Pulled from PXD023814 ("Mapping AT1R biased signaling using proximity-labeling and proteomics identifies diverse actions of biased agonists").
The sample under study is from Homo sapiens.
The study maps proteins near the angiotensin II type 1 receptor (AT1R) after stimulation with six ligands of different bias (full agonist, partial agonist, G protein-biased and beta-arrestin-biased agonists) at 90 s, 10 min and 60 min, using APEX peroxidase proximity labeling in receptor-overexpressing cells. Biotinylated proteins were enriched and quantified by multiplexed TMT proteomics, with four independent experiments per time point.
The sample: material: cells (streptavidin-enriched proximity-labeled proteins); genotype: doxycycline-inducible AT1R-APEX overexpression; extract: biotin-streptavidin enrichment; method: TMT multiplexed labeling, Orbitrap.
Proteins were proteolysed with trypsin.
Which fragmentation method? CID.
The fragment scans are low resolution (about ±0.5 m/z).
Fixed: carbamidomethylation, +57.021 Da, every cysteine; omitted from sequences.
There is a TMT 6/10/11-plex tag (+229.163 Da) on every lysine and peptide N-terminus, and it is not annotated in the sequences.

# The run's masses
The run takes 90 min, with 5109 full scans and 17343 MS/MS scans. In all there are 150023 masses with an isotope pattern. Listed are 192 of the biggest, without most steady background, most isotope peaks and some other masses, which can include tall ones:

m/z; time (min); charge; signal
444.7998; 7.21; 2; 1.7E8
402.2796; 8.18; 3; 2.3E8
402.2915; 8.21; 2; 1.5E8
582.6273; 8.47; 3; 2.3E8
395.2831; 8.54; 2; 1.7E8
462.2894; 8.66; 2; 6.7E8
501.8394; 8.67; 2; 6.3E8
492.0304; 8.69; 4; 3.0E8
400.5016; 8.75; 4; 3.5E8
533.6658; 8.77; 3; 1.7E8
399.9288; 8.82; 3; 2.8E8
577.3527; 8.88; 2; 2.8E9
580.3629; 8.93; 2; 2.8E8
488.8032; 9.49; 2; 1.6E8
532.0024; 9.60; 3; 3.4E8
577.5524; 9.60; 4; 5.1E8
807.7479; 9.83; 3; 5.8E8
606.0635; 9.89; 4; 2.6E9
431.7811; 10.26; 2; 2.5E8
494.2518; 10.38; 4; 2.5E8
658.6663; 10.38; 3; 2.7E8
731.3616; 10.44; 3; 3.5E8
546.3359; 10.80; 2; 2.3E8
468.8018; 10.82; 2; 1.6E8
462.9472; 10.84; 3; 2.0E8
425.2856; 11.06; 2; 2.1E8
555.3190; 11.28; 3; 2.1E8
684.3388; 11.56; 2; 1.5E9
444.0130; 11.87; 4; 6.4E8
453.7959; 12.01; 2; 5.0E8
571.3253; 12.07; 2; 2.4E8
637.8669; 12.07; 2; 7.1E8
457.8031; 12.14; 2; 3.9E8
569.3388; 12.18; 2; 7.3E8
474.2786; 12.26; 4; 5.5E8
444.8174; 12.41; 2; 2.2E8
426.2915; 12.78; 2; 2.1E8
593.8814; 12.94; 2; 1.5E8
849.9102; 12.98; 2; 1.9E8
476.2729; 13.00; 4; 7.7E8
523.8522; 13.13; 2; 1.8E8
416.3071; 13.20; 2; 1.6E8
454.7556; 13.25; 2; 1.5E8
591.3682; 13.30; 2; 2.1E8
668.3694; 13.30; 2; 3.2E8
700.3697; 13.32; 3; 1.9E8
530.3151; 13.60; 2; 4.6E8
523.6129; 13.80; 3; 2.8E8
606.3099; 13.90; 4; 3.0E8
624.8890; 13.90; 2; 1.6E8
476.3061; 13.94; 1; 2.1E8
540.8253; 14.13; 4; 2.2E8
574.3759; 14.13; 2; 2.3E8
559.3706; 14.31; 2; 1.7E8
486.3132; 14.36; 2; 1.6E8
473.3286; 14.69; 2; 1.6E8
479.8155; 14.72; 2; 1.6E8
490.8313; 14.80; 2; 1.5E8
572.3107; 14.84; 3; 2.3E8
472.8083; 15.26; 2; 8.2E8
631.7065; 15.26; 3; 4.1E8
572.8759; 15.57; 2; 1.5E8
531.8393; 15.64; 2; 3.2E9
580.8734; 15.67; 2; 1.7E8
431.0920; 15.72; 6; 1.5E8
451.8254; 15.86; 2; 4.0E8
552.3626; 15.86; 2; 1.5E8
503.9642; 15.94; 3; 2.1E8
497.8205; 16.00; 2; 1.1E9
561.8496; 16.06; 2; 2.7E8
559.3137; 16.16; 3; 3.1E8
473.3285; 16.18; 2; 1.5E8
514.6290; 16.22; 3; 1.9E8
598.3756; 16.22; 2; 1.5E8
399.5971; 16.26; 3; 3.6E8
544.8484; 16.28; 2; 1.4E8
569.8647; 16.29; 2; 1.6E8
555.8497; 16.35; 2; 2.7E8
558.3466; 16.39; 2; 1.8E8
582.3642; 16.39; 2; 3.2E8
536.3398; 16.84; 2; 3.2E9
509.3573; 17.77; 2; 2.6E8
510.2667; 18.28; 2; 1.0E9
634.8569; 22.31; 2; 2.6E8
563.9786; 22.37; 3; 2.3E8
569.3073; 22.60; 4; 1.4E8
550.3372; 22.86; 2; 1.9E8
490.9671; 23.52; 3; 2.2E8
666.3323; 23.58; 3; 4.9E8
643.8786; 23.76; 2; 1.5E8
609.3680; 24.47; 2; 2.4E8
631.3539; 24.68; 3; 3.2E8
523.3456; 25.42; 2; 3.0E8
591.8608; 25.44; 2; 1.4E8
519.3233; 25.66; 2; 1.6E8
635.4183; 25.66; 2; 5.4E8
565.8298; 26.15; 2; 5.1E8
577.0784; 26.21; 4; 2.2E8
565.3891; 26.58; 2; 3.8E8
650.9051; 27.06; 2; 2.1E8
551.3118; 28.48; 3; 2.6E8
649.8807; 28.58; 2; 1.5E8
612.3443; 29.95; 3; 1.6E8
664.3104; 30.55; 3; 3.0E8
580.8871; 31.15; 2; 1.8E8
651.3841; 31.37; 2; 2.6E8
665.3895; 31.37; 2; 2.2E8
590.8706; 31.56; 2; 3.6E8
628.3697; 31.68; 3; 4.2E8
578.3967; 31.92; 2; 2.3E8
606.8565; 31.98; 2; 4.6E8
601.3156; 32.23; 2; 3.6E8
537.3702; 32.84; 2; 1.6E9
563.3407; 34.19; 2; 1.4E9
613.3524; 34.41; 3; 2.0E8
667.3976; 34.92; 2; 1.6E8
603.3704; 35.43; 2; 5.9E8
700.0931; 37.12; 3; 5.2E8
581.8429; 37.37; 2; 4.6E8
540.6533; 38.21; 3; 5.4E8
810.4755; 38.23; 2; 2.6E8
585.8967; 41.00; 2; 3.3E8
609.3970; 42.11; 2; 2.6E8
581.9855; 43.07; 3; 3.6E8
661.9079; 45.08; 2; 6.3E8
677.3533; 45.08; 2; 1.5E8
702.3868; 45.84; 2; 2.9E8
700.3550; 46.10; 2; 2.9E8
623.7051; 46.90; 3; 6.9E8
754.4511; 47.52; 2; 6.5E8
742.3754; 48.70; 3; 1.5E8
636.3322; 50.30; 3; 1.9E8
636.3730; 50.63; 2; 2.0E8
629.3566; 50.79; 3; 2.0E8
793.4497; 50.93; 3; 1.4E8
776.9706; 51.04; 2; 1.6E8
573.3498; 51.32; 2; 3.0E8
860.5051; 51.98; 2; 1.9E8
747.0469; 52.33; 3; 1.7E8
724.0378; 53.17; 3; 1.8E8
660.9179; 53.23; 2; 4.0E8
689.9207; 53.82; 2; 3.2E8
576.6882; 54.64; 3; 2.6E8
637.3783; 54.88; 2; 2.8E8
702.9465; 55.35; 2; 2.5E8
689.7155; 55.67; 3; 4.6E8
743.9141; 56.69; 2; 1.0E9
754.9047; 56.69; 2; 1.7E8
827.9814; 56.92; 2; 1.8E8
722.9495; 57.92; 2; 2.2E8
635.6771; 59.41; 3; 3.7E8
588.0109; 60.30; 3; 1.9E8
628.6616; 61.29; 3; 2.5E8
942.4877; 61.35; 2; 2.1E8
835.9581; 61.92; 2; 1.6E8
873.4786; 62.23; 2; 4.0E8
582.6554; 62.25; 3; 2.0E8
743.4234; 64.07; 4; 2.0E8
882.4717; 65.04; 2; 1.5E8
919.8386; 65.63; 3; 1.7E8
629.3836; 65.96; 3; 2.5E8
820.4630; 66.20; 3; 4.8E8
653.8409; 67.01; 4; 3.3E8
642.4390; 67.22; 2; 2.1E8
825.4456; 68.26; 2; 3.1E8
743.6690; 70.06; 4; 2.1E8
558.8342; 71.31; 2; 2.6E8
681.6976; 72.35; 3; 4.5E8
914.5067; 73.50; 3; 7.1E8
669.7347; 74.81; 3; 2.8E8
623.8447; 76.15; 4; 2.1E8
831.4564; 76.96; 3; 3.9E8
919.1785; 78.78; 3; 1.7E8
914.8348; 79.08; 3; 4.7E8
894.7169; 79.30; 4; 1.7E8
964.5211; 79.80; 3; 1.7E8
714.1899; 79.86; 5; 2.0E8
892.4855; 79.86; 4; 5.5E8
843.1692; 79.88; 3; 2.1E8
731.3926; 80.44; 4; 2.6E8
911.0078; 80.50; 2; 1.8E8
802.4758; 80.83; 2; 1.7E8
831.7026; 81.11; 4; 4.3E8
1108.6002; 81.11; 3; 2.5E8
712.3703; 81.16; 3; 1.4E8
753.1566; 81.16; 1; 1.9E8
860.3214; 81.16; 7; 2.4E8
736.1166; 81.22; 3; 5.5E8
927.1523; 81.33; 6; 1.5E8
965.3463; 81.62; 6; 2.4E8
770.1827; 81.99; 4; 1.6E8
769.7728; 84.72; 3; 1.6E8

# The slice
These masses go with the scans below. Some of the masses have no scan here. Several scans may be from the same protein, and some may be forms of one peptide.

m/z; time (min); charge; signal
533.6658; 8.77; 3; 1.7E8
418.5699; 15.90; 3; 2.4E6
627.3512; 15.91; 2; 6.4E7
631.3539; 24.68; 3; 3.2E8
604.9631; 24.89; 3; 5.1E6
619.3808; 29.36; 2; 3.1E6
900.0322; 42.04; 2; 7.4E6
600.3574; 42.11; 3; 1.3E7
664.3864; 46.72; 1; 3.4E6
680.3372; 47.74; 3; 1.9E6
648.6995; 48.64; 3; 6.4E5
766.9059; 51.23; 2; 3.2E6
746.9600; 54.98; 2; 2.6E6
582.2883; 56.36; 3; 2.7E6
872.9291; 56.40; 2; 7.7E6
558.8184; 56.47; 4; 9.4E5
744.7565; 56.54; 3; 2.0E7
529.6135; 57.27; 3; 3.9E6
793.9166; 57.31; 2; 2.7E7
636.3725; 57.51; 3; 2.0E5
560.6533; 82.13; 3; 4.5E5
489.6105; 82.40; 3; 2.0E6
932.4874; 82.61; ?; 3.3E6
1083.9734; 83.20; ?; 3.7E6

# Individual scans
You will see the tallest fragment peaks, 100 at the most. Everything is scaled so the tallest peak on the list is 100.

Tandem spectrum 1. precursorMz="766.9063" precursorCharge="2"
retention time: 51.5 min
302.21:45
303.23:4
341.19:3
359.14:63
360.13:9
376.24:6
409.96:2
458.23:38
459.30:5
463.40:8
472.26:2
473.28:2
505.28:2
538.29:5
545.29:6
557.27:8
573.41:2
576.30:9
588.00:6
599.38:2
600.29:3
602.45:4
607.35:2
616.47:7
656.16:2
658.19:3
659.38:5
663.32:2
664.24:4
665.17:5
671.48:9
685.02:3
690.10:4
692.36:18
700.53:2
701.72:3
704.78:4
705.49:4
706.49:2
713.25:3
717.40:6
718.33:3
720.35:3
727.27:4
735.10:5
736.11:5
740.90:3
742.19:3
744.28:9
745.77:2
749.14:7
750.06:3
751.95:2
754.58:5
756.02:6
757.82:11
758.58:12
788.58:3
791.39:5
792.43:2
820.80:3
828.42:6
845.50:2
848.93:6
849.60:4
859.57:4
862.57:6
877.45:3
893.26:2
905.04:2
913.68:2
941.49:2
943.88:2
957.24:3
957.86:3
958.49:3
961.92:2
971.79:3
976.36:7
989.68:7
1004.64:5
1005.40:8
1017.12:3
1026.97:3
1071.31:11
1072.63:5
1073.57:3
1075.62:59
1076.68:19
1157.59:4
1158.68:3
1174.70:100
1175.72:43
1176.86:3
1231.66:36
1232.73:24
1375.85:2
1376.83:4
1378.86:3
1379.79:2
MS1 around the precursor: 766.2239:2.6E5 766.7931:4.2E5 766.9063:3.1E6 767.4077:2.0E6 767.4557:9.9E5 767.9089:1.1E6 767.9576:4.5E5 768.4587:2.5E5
Ranking:
#1 QFASQANVVGPW, probability 0.99
Labelled peaks:
- b9, 1174.70
- y3, 359.14
- b8, 1075.62
- y2, 302.21
- y4, 458.23
- b10, 1231.66
- b10 iso1, 1232.73
- b8 iso1, 1076.68
- precursor-18^2, 757.82
- y3 iso1, 360.13
- y6, 671.48
- b3, 576.30
- y5, 557.27
- b7, 976.36
- b6, 862.57
- y4 iso1, 459.30
- b5, 791.39
- y3-18, 341.19
- b7-18, 958.49
- b6-17, 845.50
- b5 iso1, 792.43
- b4, 663.32
- b2, 505.28

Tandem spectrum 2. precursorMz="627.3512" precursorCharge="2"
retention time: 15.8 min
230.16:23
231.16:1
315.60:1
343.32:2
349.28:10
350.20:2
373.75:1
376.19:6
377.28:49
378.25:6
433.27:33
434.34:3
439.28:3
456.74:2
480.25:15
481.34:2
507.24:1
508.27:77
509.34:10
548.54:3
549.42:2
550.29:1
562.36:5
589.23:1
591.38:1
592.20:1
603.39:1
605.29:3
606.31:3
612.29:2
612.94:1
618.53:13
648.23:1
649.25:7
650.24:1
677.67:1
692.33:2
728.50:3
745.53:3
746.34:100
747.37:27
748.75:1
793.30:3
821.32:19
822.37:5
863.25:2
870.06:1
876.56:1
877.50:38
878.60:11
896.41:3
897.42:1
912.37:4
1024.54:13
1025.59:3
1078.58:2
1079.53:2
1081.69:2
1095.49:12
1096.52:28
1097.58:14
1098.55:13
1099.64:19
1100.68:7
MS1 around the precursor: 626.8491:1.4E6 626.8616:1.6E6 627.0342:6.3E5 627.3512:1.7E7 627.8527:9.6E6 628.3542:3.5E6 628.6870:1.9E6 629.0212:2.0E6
Ranking:
#1 FMPSEGK, probability 0.99
Labelled peaks:
- y5, 746.34
- b2, 508.27
- b1, 377.28
- y6, 877.50
- y2, 433.27
- y5 iso1, 747.37
- b5, 821.32
- a2, 480.25
- precursor-18^2, 618.53
- y6 iso1, 878.60
- a1, 349.28
- b2 iso1, 509.34
- y4, 649.25
- b1 iso1, 378.25
- y1, 376.19
- y3, 562.36
- b5 iso1, 822.37
- y2 iso1, 434.34
- y5-18, 728.50
- b3, 605.29
- y6^2, 439.28
- a5, 793.30
- b4, 692.33
- y4 iso1, 650.24

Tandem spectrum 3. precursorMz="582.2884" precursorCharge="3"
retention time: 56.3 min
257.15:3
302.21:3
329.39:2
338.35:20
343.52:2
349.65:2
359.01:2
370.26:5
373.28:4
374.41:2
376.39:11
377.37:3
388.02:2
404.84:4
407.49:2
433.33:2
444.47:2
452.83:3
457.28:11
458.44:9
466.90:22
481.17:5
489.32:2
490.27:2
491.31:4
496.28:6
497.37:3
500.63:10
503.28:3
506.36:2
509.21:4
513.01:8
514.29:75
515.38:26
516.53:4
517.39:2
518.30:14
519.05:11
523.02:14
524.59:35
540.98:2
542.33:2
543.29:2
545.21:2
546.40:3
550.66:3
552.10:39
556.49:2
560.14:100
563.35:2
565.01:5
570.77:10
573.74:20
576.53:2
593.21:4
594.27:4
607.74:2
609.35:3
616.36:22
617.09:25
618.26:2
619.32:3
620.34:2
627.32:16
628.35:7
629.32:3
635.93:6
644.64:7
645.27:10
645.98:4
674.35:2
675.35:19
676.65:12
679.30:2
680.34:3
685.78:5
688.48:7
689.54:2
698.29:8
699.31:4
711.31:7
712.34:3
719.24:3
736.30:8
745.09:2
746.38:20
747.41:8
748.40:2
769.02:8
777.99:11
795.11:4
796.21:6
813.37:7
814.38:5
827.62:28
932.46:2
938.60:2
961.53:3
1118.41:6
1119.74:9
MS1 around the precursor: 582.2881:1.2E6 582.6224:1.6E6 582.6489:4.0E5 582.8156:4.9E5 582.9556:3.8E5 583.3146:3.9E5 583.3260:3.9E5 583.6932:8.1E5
Ranking:
#1 ICDQWDALGSLTH, probability 0.99
Labelled peaks:
- b7^2, 560.14
- y5, 514.29
- b6^2, 524.59
- y5 iso1, 515.38
- b5^2, 466.90
- b8^2, 616.36
- b4, 746.38
- y6, 627.32
- y4, 457.28
- b9^2, 645.27
- y9^2, 500.63
- y7, 698.29
- b4 iso1, 747.41
- y6 iso1, 628.35
- y8, 813.37
- b7, 1118.41
- y5-18, 496.28
- y3, 370.26
- y7 iso1, 699.31
- b2, 503.28
- y2, 257.15
- b5, 932.46

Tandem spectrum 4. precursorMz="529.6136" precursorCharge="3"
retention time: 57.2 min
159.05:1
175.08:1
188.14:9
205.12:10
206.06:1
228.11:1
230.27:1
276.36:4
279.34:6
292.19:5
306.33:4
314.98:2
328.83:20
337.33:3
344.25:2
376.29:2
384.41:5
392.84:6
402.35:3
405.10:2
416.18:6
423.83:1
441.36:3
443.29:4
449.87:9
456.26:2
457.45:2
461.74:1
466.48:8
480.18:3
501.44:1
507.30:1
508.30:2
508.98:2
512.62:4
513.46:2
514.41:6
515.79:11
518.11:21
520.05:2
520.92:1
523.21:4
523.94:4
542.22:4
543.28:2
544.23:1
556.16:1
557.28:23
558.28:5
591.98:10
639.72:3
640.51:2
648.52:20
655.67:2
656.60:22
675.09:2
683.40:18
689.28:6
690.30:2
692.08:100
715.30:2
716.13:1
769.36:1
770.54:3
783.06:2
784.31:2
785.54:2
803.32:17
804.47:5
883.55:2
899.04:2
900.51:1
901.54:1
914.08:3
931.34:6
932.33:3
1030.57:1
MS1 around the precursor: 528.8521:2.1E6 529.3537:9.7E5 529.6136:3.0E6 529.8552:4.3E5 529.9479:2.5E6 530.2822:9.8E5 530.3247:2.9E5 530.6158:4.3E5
Ranking:
#1 NVNVQNFHISW, probability 0.99
Labelled peaks:
- b10^2, 692.08
- b3, 557.28
- b4^2, 328.83
- b9^2, 648.52
- y6, 803.32
- y8^2, 515.79
- b8^2, 591.98
- y1, 205.12
- b6^2, 449.87
- y7^2, 466.48
- b7-18^2, 514.41
- y7, 931.34
- b5^2, 392.84
- y5, 689.28
- b3 iso1, 558.28
- y6 iso1, 804.47
- y2, 292.19
- b2, 443.29
- y4, 542.22
- y7 iso1, 932.33
- y6^2, 402.35
- y3, 405.10
- b5, 784.31
- b1, 344.25
- y5 iso1, 690.30
- y4 iso1, 543.28

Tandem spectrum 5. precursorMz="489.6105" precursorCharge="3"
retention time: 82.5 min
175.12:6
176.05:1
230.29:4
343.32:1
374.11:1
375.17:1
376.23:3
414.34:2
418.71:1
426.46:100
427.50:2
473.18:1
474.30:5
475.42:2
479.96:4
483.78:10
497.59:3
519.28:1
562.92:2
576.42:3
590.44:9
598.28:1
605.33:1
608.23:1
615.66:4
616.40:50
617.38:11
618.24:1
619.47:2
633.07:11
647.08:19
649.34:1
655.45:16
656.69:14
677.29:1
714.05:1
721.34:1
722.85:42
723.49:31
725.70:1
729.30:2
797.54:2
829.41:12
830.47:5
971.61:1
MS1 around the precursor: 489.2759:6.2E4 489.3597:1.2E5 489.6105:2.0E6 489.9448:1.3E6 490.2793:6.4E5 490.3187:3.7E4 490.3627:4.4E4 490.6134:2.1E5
Ranking:
#1 LASDLLEWIR + a sodium ion in place of a proton (+21.982 Da) (site open), probability 0.90
Labelled peaks:
- y6^2, 426.46
- b4, 616.40
- b9^2, 647.08
- b4 iso1, 617.38
- b8^2, 590.44
- y1, 175.12
- y3, 474.30
- b7^2, 497.59

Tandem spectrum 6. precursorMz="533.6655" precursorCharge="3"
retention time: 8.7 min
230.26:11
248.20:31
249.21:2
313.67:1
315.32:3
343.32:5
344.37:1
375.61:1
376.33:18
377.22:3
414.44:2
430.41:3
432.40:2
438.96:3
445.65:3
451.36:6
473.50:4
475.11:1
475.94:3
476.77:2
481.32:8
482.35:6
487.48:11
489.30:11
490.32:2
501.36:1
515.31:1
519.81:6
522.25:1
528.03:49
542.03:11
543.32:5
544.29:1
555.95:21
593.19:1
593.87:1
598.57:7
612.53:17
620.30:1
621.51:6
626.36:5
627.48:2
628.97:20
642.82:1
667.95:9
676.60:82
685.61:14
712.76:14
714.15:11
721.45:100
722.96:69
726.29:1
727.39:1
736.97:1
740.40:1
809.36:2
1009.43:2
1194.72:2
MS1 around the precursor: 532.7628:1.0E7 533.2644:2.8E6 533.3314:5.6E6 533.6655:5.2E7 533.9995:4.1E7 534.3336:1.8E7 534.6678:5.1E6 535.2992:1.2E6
Ranking:
#1 DDGKVHLK, probability 0.60
Labelled peaks:
- precursor-18^3, 528.03
- b6^2, 555.95
- y1, 376.33
- b7^2, 612.53
- y2 or a3, 489.30
- b5^2, 487.48
- y5^2, 542.03
- y3, 626.36
- y1 iso1, 377.22
- y3 iso1, 627.48

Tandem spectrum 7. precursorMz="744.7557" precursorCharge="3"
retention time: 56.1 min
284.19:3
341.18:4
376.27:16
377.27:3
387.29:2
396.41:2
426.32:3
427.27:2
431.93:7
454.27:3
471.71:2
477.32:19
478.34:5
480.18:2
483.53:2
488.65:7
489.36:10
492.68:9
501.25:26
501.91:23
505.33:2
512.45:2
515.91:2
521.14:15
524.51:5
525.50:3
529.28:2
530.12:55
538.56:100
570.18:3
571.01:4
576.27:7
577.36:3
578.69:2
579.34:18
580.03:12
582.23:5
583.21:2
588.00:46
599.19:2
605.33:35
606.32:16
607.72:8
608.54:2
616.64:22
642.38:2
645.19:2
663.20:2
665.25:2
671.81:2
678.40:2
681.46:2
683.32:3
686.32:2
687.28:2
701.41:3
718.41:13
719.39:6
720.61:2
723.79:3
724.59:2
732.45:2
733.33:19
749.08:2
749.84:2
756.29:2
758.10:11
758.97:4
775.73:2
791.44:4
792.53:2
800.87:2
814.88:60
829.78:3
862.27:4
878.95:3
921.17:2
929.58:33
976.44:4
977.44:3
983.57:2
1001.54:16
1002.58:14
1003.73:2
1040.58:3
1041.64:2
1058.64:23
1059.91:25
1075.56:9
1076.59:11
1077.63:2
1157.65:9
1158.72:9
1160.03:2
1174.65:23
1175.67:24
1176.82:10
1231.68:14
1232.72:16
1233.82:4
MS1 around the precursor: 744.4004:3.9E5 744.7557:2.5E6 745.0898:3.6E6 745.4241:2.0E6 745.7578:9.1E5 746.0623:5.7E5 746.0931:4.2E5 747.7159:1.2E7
Against scan 1, the neutral mass is about 699.45 Da heavier. Recurring here: scan 1's b2, b3, b5, b7, b8, b9 and b10. Shifted by that mass: that scan's y2 to 1001.54 (y6 here), y3 to 1058.64 (y7 here), y4 to 1157.65 (y8 here).
Ranking:
#1 QFASQANVVGPWIQTK, probability 0.99
Labelled peaks:
- b8^2, 538.56
- b13^2, 814.88
- y7^2, 530.12
- b9^2, 588.00
- y3, 605.33
- y6^2, 501.25
- y7, 1058.64
- b9, 1174.65
- b10^2, 616.64
- y2, 477.32
- y3 iso1, 606.32
- y6, 1001.54
- y1, 376.27
- b10, 1231.68
- y4, 718.41
- b12^2, 758.10
- y8, 1157.65
- b8, 1075.56
- b3, 576.27
- y4 iso1, 719.39
- y2 iso1, 478.34
- b5, 791.44
- b7, 976.44
- b3 iso1, 577.36
- b7 iso1, 977.44
- y1 iso1, 377.27
- y7-18, 1040.58
- y4-17, 701.41
- y6-18, 983.57
- b2, 505.33
- b5 iso1, 792.53

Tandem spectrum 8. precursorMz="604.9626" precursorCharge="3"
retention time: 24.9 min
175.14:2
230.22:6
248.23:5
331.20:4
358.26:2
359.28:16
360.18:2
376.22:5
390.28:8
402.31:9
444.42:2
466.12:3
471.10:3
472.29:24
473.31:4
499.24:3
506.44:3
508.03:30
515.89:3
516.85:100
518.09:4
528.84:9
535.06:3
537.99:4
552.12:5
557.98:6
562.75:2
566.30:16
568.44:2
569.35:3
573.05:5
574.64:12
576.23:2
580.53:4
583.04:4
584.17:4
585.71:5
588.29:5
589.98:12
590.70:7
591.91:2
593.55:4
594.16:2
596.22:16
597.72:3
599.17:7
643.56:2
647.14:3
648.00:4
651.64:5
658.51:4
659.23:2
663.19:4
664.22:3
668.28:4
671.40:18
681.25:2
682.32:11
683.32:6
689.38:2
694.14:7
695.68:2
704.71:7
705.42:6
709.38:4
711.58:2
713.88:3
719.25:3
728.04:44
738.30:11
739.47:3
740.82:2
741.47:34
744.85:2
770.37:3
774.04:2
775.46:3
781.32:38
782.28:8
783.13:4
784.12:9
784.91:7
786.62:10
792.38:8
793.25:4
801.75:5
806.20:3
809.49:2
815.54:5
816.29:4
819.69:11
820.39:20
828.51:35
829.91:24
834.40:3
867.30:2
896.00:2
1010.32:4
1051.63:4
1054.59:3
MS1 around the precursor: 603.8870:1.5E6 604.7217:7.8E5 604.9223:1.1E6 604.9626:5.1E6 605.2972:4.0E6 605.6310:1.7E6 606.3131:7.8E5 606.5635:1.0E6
Ranking:
#1 ELPPDQAEYCIAR, carrying a sodium ion in place of a proton (+21.982 Da) at an undetermined site, probability 0.90
Labelled peaks:
- y8^2, 516.85
- y12^2 or b10^2, 728.04
- b5, 781.32
- b2, 472.29
- y11^2, 671.40
- y3, 359.28
- b8^2, 566.30
- y9^2, 574.64
- y5, 682.32
- b12^2, 819.69
- b5 iso1, 782.28
- y5 iso1, 683.32
- a1, 331.20
- b2 iso1, 473.31
- b3, 569.35
- y1, 175.14
- y3 iso1, 360.18

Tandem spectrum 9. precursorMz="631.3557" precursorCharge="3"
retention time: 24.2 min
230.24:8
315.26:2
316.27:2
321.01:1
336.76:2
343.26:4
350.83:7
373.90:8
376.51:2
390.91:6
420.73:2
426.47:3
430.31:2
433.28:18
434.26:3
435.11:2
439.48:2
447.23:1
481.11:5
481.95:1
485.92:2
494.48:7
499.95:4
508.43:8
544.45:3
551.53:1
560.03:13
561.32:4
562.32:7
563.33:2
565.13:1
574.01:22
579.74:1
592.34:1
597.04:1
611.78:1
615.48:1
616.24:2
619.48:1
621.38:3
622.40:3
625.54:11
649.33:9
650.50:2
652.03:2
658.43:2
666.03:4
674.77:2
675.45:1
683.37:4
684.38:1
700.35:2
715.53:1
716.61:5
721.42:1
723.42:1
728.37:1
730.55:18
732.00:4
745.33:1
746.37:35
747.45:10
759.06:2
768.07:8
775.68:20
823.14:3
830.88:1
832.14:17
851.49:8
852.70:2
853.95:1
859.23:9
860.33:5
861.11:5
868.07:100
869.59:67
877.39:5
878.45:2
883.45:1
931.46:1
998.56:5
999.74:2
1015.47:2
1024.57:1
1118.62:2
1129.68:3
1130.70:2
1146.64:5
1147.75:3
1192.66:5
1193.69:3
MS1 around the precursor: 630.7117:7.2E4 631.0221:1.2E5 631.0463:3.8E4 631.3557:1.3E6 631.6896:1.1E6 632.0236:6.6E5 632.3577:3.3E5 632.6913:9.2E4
Ranking:
#1 ISNRPAFMPSEGK, probability 0.50
#2 LSNRPAFMPSEGK, probability 0.50
These differ only by I and L, which have the same mass.
Labelled peaks, assuming the first:
- y5, 746.37
- b8^2, 574.01
- y12^2, 775.68
- b11^2, 730.55
- y2, 433.28
- precursor-18^3, 625.54
- y5 iso1, 747.45
- y4, 649.33
- b7^2, 508.43
- b6-17, 851.49
- y3, 562.32
- b7-17, 998.56
- y9, 1192.66
- y6, 877.39
- b8, 1146.64
- b4-17, 683.37
- y11^2, 732.00
- b1, 343.26
- b9^2, 622.40
- y9 iso1, 1193.69
- y2 iso1, 434.26
- b8 iso1, 1147.75
- y4 iso1, 650.50
- b4, 700.35
- b12^2, 759.06
- a1, 315.26
- b7-17 iso1, 999.74
- y3 iso1, 563.33
- y6 iso1, 878.45
- b4-17 iso1, 684.38

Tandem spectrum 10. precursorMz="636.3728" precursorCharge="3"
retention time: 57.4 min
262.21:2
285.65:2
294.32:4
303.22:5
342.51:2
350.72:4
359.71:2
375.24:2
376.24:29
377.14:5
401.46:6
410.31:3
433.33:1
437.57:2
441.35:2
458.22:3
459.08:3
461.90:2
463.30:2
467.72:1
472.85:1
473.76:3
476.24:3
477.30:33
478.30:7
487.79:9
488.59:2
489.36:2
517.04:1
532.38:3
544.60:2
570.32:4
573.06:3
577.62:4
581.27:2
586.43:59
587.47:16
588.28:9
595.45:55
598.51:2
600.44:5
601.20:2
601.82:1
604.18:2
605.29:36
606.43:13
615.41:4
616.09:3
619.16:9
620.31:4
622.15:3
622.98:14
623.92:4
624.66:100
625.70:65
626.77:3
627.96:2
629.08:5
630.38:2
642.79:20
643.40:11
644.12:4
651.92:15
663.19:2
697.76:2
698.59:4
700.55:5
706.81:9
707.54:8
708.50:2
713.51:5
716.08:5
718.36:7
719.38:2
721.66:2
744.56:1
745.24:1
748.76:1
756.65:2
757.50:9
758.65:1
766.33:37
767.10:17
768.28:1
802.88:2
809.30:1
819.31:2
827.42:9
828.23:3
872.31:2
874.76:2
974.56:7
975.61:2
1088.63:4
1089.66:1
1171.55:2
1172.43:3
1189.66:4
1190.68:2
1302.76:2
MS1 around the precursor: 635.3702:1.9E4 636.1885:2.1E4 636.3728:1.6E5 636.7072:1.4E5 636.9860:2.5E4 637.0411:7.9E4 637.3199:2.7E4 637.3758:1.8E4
Ranking:
#1 QLEINFNTLQTK, probability 0.99
Labelled peaks:
- b8-18^2, 586.43
- b8^2, 595.45
- b11^2, 766.33
- y3, 605.29
- y2, 477.30
- y1, 376.24
- b9-18^2, 642.79
- b9^2, 651.92
- y3 iso1, 606.43
- b11-18^2, 757.50
- b5, 827.42
- b10-18^2, 706.81
- b6^2, 487.79
- y4, 718.36
- b6, 974.56
- y2 iso1, 478.30
- y1 iso1, 377.14
- b3, 600.44
- b4, 713.51
- y3^2, 303.22
- b7, 1088.63
- b8, 1189.66
- b5 iso1, 828.23
- y5^2, 410.31
- b9, 1302.76
- b8 iso1, 1190.68
- b6 iso1, 975.61
- y4^2, 359.71
- y4 iso1, 719.38
- b7 iso1, 1089.66

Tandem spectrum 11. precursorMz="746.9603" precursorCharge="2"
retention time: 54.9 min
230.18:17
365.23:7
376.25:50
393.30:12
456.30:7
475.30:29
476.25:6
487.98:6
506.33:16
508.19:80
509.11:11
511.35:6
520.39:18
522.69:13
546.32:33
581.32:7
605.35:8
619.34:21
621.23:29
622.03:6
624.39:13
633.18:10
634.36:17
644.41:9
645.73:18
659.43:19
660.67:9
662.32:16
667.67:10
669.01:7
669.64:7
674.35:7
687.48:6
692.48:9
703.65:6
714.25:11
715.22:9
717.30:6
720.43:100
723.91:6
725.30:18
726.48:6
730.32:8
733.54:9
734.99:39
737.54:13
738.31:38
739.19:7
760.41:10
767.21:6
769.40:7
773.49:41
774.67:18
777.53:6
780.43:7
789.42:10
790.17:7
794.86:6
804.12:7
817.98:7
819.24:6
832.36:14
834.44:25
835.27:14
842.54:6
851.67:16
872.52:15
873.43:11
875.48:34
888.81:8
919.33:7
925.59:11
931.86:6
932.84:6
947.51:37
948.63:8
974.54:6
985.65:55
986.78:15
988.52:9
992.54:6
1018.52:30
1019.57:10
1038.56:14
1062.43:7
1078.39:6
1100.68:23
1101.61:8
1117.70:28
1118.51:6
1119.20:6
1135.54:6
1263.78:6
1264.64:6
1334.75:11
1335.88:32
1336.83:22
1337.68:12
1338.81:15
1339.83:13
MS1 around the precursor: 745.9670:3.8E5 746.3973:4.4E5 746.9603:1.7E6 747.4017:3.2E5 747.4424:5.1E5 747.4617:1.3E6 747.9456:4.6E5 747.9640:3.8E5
Ranking:
#1 YDLVNLAVK, probability 0.99
Labelled peaks:
- b4, 720.43
- b2, 508.19
- y7, 985.65
- y1, 376.25
- y5, 773.49
- precursor-18^2, 738.31
- b6, 947.51
- y3, 546.32
- b7, 1018.52
- b3, 621.23
- y2, 475.30
- b8, 1117.70
- b5, 834.44
- y8, 1100.68
- y4, 659.43
- y5 iso1, 774.67
- y6, 872.52
- y7 iso1, 986.78
- b5 iso1, 835.27
- b1, 393.30
- b2 iso1, 509.11
- b7 iso1, 1019.57
- y8 iso1, 1101.61
- b6 iso1, 948.63
- a1, 365.23
- b8 iso1, 1118.51
- y2 iso1, 476.25

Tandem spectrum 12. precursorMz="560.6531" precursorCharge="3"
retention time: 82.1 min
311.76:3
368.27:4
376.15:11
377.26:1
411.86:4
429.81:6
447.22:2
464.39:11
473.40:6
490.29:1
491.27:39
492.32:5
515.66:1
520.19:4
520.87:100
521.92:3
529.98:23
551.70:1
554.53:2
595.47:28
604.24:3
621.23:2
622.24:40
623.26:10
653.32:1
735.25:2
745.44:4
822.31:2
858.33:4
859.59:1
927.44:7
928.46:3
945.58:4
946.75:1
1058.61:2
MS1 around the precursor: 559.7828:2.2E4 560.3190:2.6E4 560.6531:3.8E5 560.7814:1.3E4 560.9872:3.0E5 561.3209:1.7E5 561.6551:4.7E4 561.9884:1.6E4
Ranking:
#1 MLGDVLSIMDK, probability 0.99
Labelled peaks:
- b8-18^2, 520.87
- y3, 622.24
- y2, 491.27
- b9^2, 595.47
- b8^2, 529.98
- y1, 376.15
- b7-18^2, 464.39
- y3 iso1, 623.26
- b7-18, 927.44
- b6^2, 429.81
- y2 iso1, 492.32
- b6, 858.33
- b5, 745.44
- y5^2, 411.86
- y4^2, 368.27
- b7, 945.58
- y3^2, 311.76
- b7-18 iso1, 928.46
- b8, 1058.61
- y5, 822.31
- y1 iso1, 377.26
- b7 iso1, 946.75

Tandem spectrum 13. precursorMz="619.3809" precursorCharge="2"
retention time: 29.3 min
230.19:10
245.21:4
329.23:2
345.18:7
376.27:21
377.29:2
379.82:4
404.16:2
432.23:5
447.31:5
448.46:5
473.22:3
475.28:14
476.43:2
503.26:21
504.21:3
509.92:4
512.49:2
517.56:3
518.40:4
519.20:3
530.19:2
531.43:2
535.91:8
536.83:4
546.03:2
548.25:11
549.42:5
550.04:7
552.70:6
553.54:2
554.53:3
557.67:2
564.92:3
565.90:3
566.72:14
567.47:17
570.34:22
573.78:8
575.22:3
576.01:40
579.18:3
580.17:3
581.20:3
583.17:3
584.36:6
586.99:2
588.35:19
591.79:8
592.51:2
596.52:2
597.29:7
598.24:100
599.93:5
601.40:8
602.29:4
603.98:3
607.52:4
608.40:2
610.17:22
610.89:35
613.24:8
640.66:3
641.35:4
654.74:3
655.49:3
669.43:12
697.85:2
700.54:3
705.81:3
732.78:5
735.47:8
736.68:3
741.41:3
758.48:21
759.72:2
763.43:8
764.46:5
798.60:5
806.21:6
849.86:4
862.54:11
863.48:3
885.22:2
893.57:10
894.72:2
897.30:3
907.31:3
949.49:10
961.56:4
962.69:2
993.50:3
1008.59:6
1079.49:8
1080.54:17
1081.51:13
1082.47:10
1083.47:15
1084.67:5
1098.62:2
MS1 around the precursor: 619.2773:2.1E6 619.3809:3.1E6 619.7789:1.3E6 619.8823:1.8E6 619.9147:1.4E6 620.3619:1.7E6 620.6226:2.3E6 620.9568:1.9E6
Ranking:
#1 DSALFVK, probability 0.75
Labelled peaks:
- b4-18, 598.24
- y1, 376.27
- b3, 503.26
- a4, 588.35
- a3 or y2, 475.28
- b6, 862.54
- y6, 893.57
- b5, 763.43
- b1, 345.18
- b5 iso1, 764.46
- b2, 432.23
- b6 iso1, 863.48
- b3 iso1, 504.21
- y1 iso1, 377.29
- y6 iso1, 894.72

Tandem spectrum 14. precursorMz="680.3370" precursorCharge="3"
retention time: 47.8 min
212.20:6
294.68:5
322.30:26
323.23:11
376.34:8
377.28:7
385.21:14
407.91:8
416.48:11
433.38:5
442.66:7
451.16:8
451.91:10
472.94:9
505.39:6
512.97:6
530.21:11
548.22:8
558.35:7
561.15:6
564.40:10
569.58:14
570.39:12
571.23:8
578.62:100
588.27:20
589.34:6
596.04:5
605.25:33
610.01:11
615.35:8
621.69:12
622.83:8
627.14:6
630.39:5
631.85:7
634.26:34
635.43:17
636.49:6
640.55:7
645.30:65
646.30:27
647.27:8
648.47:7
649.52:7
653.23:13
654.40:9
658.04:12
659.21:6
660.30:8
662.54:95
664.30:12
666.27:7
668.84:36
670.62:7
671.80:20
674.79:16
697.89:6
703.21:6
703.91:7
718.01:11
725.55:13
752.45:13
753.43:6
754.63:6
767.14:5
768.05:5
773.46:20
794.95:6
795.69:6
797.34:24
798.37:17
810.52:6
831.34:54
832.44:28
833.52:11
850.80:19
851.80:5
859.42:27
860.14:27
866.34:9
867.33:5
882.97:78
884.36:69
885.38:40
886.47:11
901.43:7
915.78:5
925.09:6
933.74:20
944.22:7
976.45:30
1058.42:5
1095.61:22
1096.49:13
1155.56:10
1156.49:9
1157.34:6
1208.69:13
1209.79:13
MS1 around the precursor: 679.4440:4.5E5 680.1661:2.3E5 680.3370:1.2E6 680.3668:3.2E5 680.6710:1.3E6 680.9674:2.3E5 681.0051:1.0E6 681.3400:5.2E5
Ranking:
#1 FQEYSPNLWGHEFR, probability 0.99
Labelled peaks:
- y9^2, 578.62
- b5, 884.36
- y5, 645.30
- y6, 831.34
- b5 iso1, 885.38
- b3, 634.26
- b8^2, 605.25
- y6 iso1, 832.44
- b12^2, 859.42
- y5 iso1, 646.30
- y2, 322.30
- b4, 797.34
- b7, 1095.61
- y4, 588.27
- b3 iso1, 635.43
- b7 iso1, 1096.49
- b8, 1208.69
- y10^2, 621.69
- y8^2, 530.21
- y9, 1155.56
- b5-18, 866.34
- y9 iso1, 1156.49
- y7^2, 472.94
- b7^2, 548.22
- y3, 451.16
- b2, 505.39
- b11^2, 794.95
- y11^2, 703.21
- b9^2, 697.89
- y4 iso1, 589.34
- y8, 1058.42
- y12^2, 768.05
- y4^2, 294.68

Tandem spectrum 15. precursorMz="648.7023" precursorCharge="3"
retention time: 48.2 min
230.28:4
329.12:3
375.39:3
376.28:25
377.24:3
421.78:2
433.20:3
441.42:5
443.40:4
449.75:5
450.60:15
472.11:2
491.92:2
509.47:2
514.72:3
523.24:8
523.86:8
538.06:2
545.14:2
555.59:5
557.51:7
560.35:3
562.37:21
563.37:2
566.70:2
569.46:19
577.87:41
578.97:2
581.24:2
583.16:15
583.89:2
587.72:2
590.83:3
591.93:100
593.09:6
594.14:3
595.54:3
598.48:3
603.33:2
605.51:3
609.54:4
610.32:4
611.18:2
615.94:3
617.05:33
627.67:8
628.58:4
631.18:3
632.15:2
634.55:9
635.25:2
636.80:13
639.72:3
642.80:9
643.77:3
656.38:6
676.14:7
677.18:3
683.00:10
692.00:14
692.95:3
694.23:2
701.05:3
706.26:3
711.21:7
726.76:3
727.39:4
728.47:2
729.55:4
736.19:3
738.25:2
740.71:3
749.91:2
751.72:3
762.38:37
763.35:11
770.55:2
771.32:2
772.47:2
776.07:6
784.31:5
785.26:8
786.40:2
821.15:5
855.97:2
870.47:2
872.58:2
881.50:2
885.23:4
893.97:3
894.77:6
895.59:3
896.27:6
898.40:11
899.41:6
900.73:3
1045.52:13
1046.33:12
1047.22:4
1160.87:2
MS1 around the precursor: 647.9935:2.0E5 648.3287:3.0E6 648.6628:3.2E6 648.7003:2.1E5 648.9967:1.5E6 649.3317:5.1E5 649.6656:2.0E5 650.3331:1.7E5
Compared with scan 4, this peptide measures about 357.27 Da heavier. The peaks in common include scan 4's b5, b8^2 and b10^2. Moved by the same mass: scan 4's y1 to 562.37 (y2 here), y3 to 762.38 (y4 here).
Ranking:
#1 NVNVQNFHISWK, probability 0.99
Labelled peaks:
- b8^2, 591.93
- y4, 762.38
- y1, 376.28
- y2, 562.37
- y5^2, 450.60
- b8-18^2 or b8-17^2, 583.16
- b10^2, 692.00
- b7, 1045.52
- y4 iso1, 763.35
- b6, 898.40
- b10-18^2, 683.00
- precursor-18^3, 642.80
- b7^2, 523.24
- b4, 656.38
- b5, 784.31
- y1 iso1, 377.24
- y2 iso1, 563.37

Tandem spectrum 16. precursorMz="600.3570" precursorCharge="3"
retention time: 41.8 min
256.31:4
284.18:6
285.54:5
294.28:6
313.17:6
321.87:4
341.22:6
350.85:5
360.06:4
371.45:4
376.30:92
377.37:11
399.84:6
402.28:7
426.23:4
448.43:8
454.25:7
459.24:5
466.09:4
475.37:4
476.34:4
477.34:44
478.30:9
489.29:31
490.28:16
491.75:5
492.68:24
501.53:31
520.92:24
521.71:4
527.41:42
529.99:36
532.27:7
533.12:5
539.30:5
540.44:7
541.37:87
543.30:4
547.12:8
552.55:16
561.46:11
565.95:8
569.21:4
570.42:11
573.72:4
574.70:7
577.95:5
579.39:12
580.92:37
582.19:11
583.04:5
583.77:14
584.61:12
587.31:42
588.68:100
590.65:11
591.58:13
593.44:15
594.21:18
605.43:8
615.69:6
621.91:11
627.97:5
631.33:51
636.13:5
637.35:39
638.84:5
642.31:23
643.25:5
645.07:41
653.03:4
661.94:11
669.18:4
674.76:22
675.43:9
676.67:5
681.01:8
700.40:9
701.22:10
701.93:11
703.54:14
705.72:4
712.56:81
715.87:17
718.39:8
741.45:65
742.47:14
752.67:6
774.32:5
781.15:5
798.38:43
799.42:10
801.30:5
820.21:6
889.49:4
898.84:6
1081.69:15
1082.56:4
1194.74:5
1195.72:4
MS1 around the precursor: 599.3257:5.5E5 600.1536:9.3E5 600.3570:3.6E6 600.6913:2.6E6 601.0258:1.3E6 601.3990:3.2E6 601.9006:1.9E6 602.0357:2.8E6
Against scan 7, the neutral mass is about 433.20 Da lighter. Recurring here: that scan's y1, y2, y3, y4, y6^2 and y7^2. Shifted by that mass, divided by the ion's charge: that scan's b7 to 543.30 (b3 here), b8 to 642.31 (b4 here), b9 to 741.45 (b5 here), b10 to 798.38 (b6 here), b10^2 to 399.84 (b6^2 here).
Ranking:
#1 QANVVGPWIQTK, probability 0.99
Labelled peaks:
- y1, 376.30
- b8^2, 541.37
- b11^2, 712.56
- b5, 741.45
- y2, 477.34
- b6, 798.38
- y7^2, 529.99
- y6^2, 501.53
- y7-18^2, 520.92
- b4, 642.31
- b8, 1081.69
- b5 iso1, 742.47
- b11-18^2, 703.54
- y8^2, 579.39
- y8-18^2, 570.42
- y1 iso1, 377.37
- b10^2, 661.94
- b6 iso1, 799.42
- y4-18, 700.40
- y2 iso1, 478.30
- y3, 605.43
- y4, 718.39
- b6^2, 399.84
- b4 iso1, 643.25
- b9, 1194.74
- b9 iso1, 1195.72
- b3, 543.30
- b8 iso1, 1082.56

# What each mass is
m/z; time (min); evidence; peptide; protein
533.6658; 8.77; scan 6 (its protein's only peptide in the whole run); DDGKVHLK (uncertain); TEX14, if the peptide is right (rests on one peptide)
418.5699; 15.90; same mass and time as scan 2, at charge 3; FMPSEGK; ACTN4 (or a close relative)
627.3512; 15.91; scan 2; FMPSEGK; ACTN4 (or a close relative)
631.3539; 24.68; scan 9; ISNRPAFMPSEGK (I or L uncertain); ACTN4 (or a close relative)
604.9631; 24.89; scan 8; ELPPDQAEYCIAR + a sodium ion in place of a proton (+21.982 Da) (site open); ACTN4 (or a close relative)
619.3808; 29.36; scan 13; DSALFVK (uncertain); CDC42EP4, if the peptide is right
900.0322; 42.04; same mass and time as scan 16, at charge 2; QANVVGPWIQTK; ACTN4
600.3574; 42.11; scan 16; QANVVGPWIQTK; ACTN4
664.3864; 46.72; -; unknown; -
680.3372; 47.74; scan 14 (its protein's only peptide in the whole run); FQEYSPNLWGHEFR; EFNB3 (rests on one peptide)
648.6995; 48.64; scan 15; NVNVQNFHISWK; ACTN4
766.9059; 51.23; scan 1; QFASQANVVGPW; ACTN4
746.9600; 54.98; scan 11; YDLVNLAVK; STEAP3
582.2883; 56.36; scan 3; ICDQWDALGSLTH; ACTN4
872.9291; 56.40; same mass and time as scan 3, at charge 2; ICDQWDALGSLTH; ACTN4
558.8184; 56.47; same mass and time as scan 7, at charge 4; QFASQANVVGPWIQTK; ACTN4
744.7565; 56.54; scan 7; QFASQANVVGPWIQTK; ACTN4
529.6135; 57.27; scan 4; NVNVQNFHISW; ACTN4
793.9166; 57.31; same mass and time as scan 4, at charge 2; NVNVQNFHISW; ACTN4
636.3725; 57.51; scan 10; QLEINFNTLQTK; ACTN4 (or a close relative)
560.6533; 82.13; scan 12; MLGDVLSIMDK; CDC42EP4
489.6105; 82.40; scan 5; LASDLLEWIR with a sodium ion in place of a proton (+21.982 Da); the site is not settled; ACTN4 (or a close relative)
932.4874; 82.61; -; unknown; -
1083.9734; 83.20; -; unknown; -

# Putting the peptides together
- Scans 1, 2, 3, 4, 5, 7, 8, 9, 10, 15 and 16: 11 peptides of Alpha-actinin-4 (ACTN4, O43707). These scans cover residues 182-193, 301-310, 352-363, 366-378, 498-510, 653-668 and 870-882 of its 911 residues. 5 of the peptides could also come from a close relative.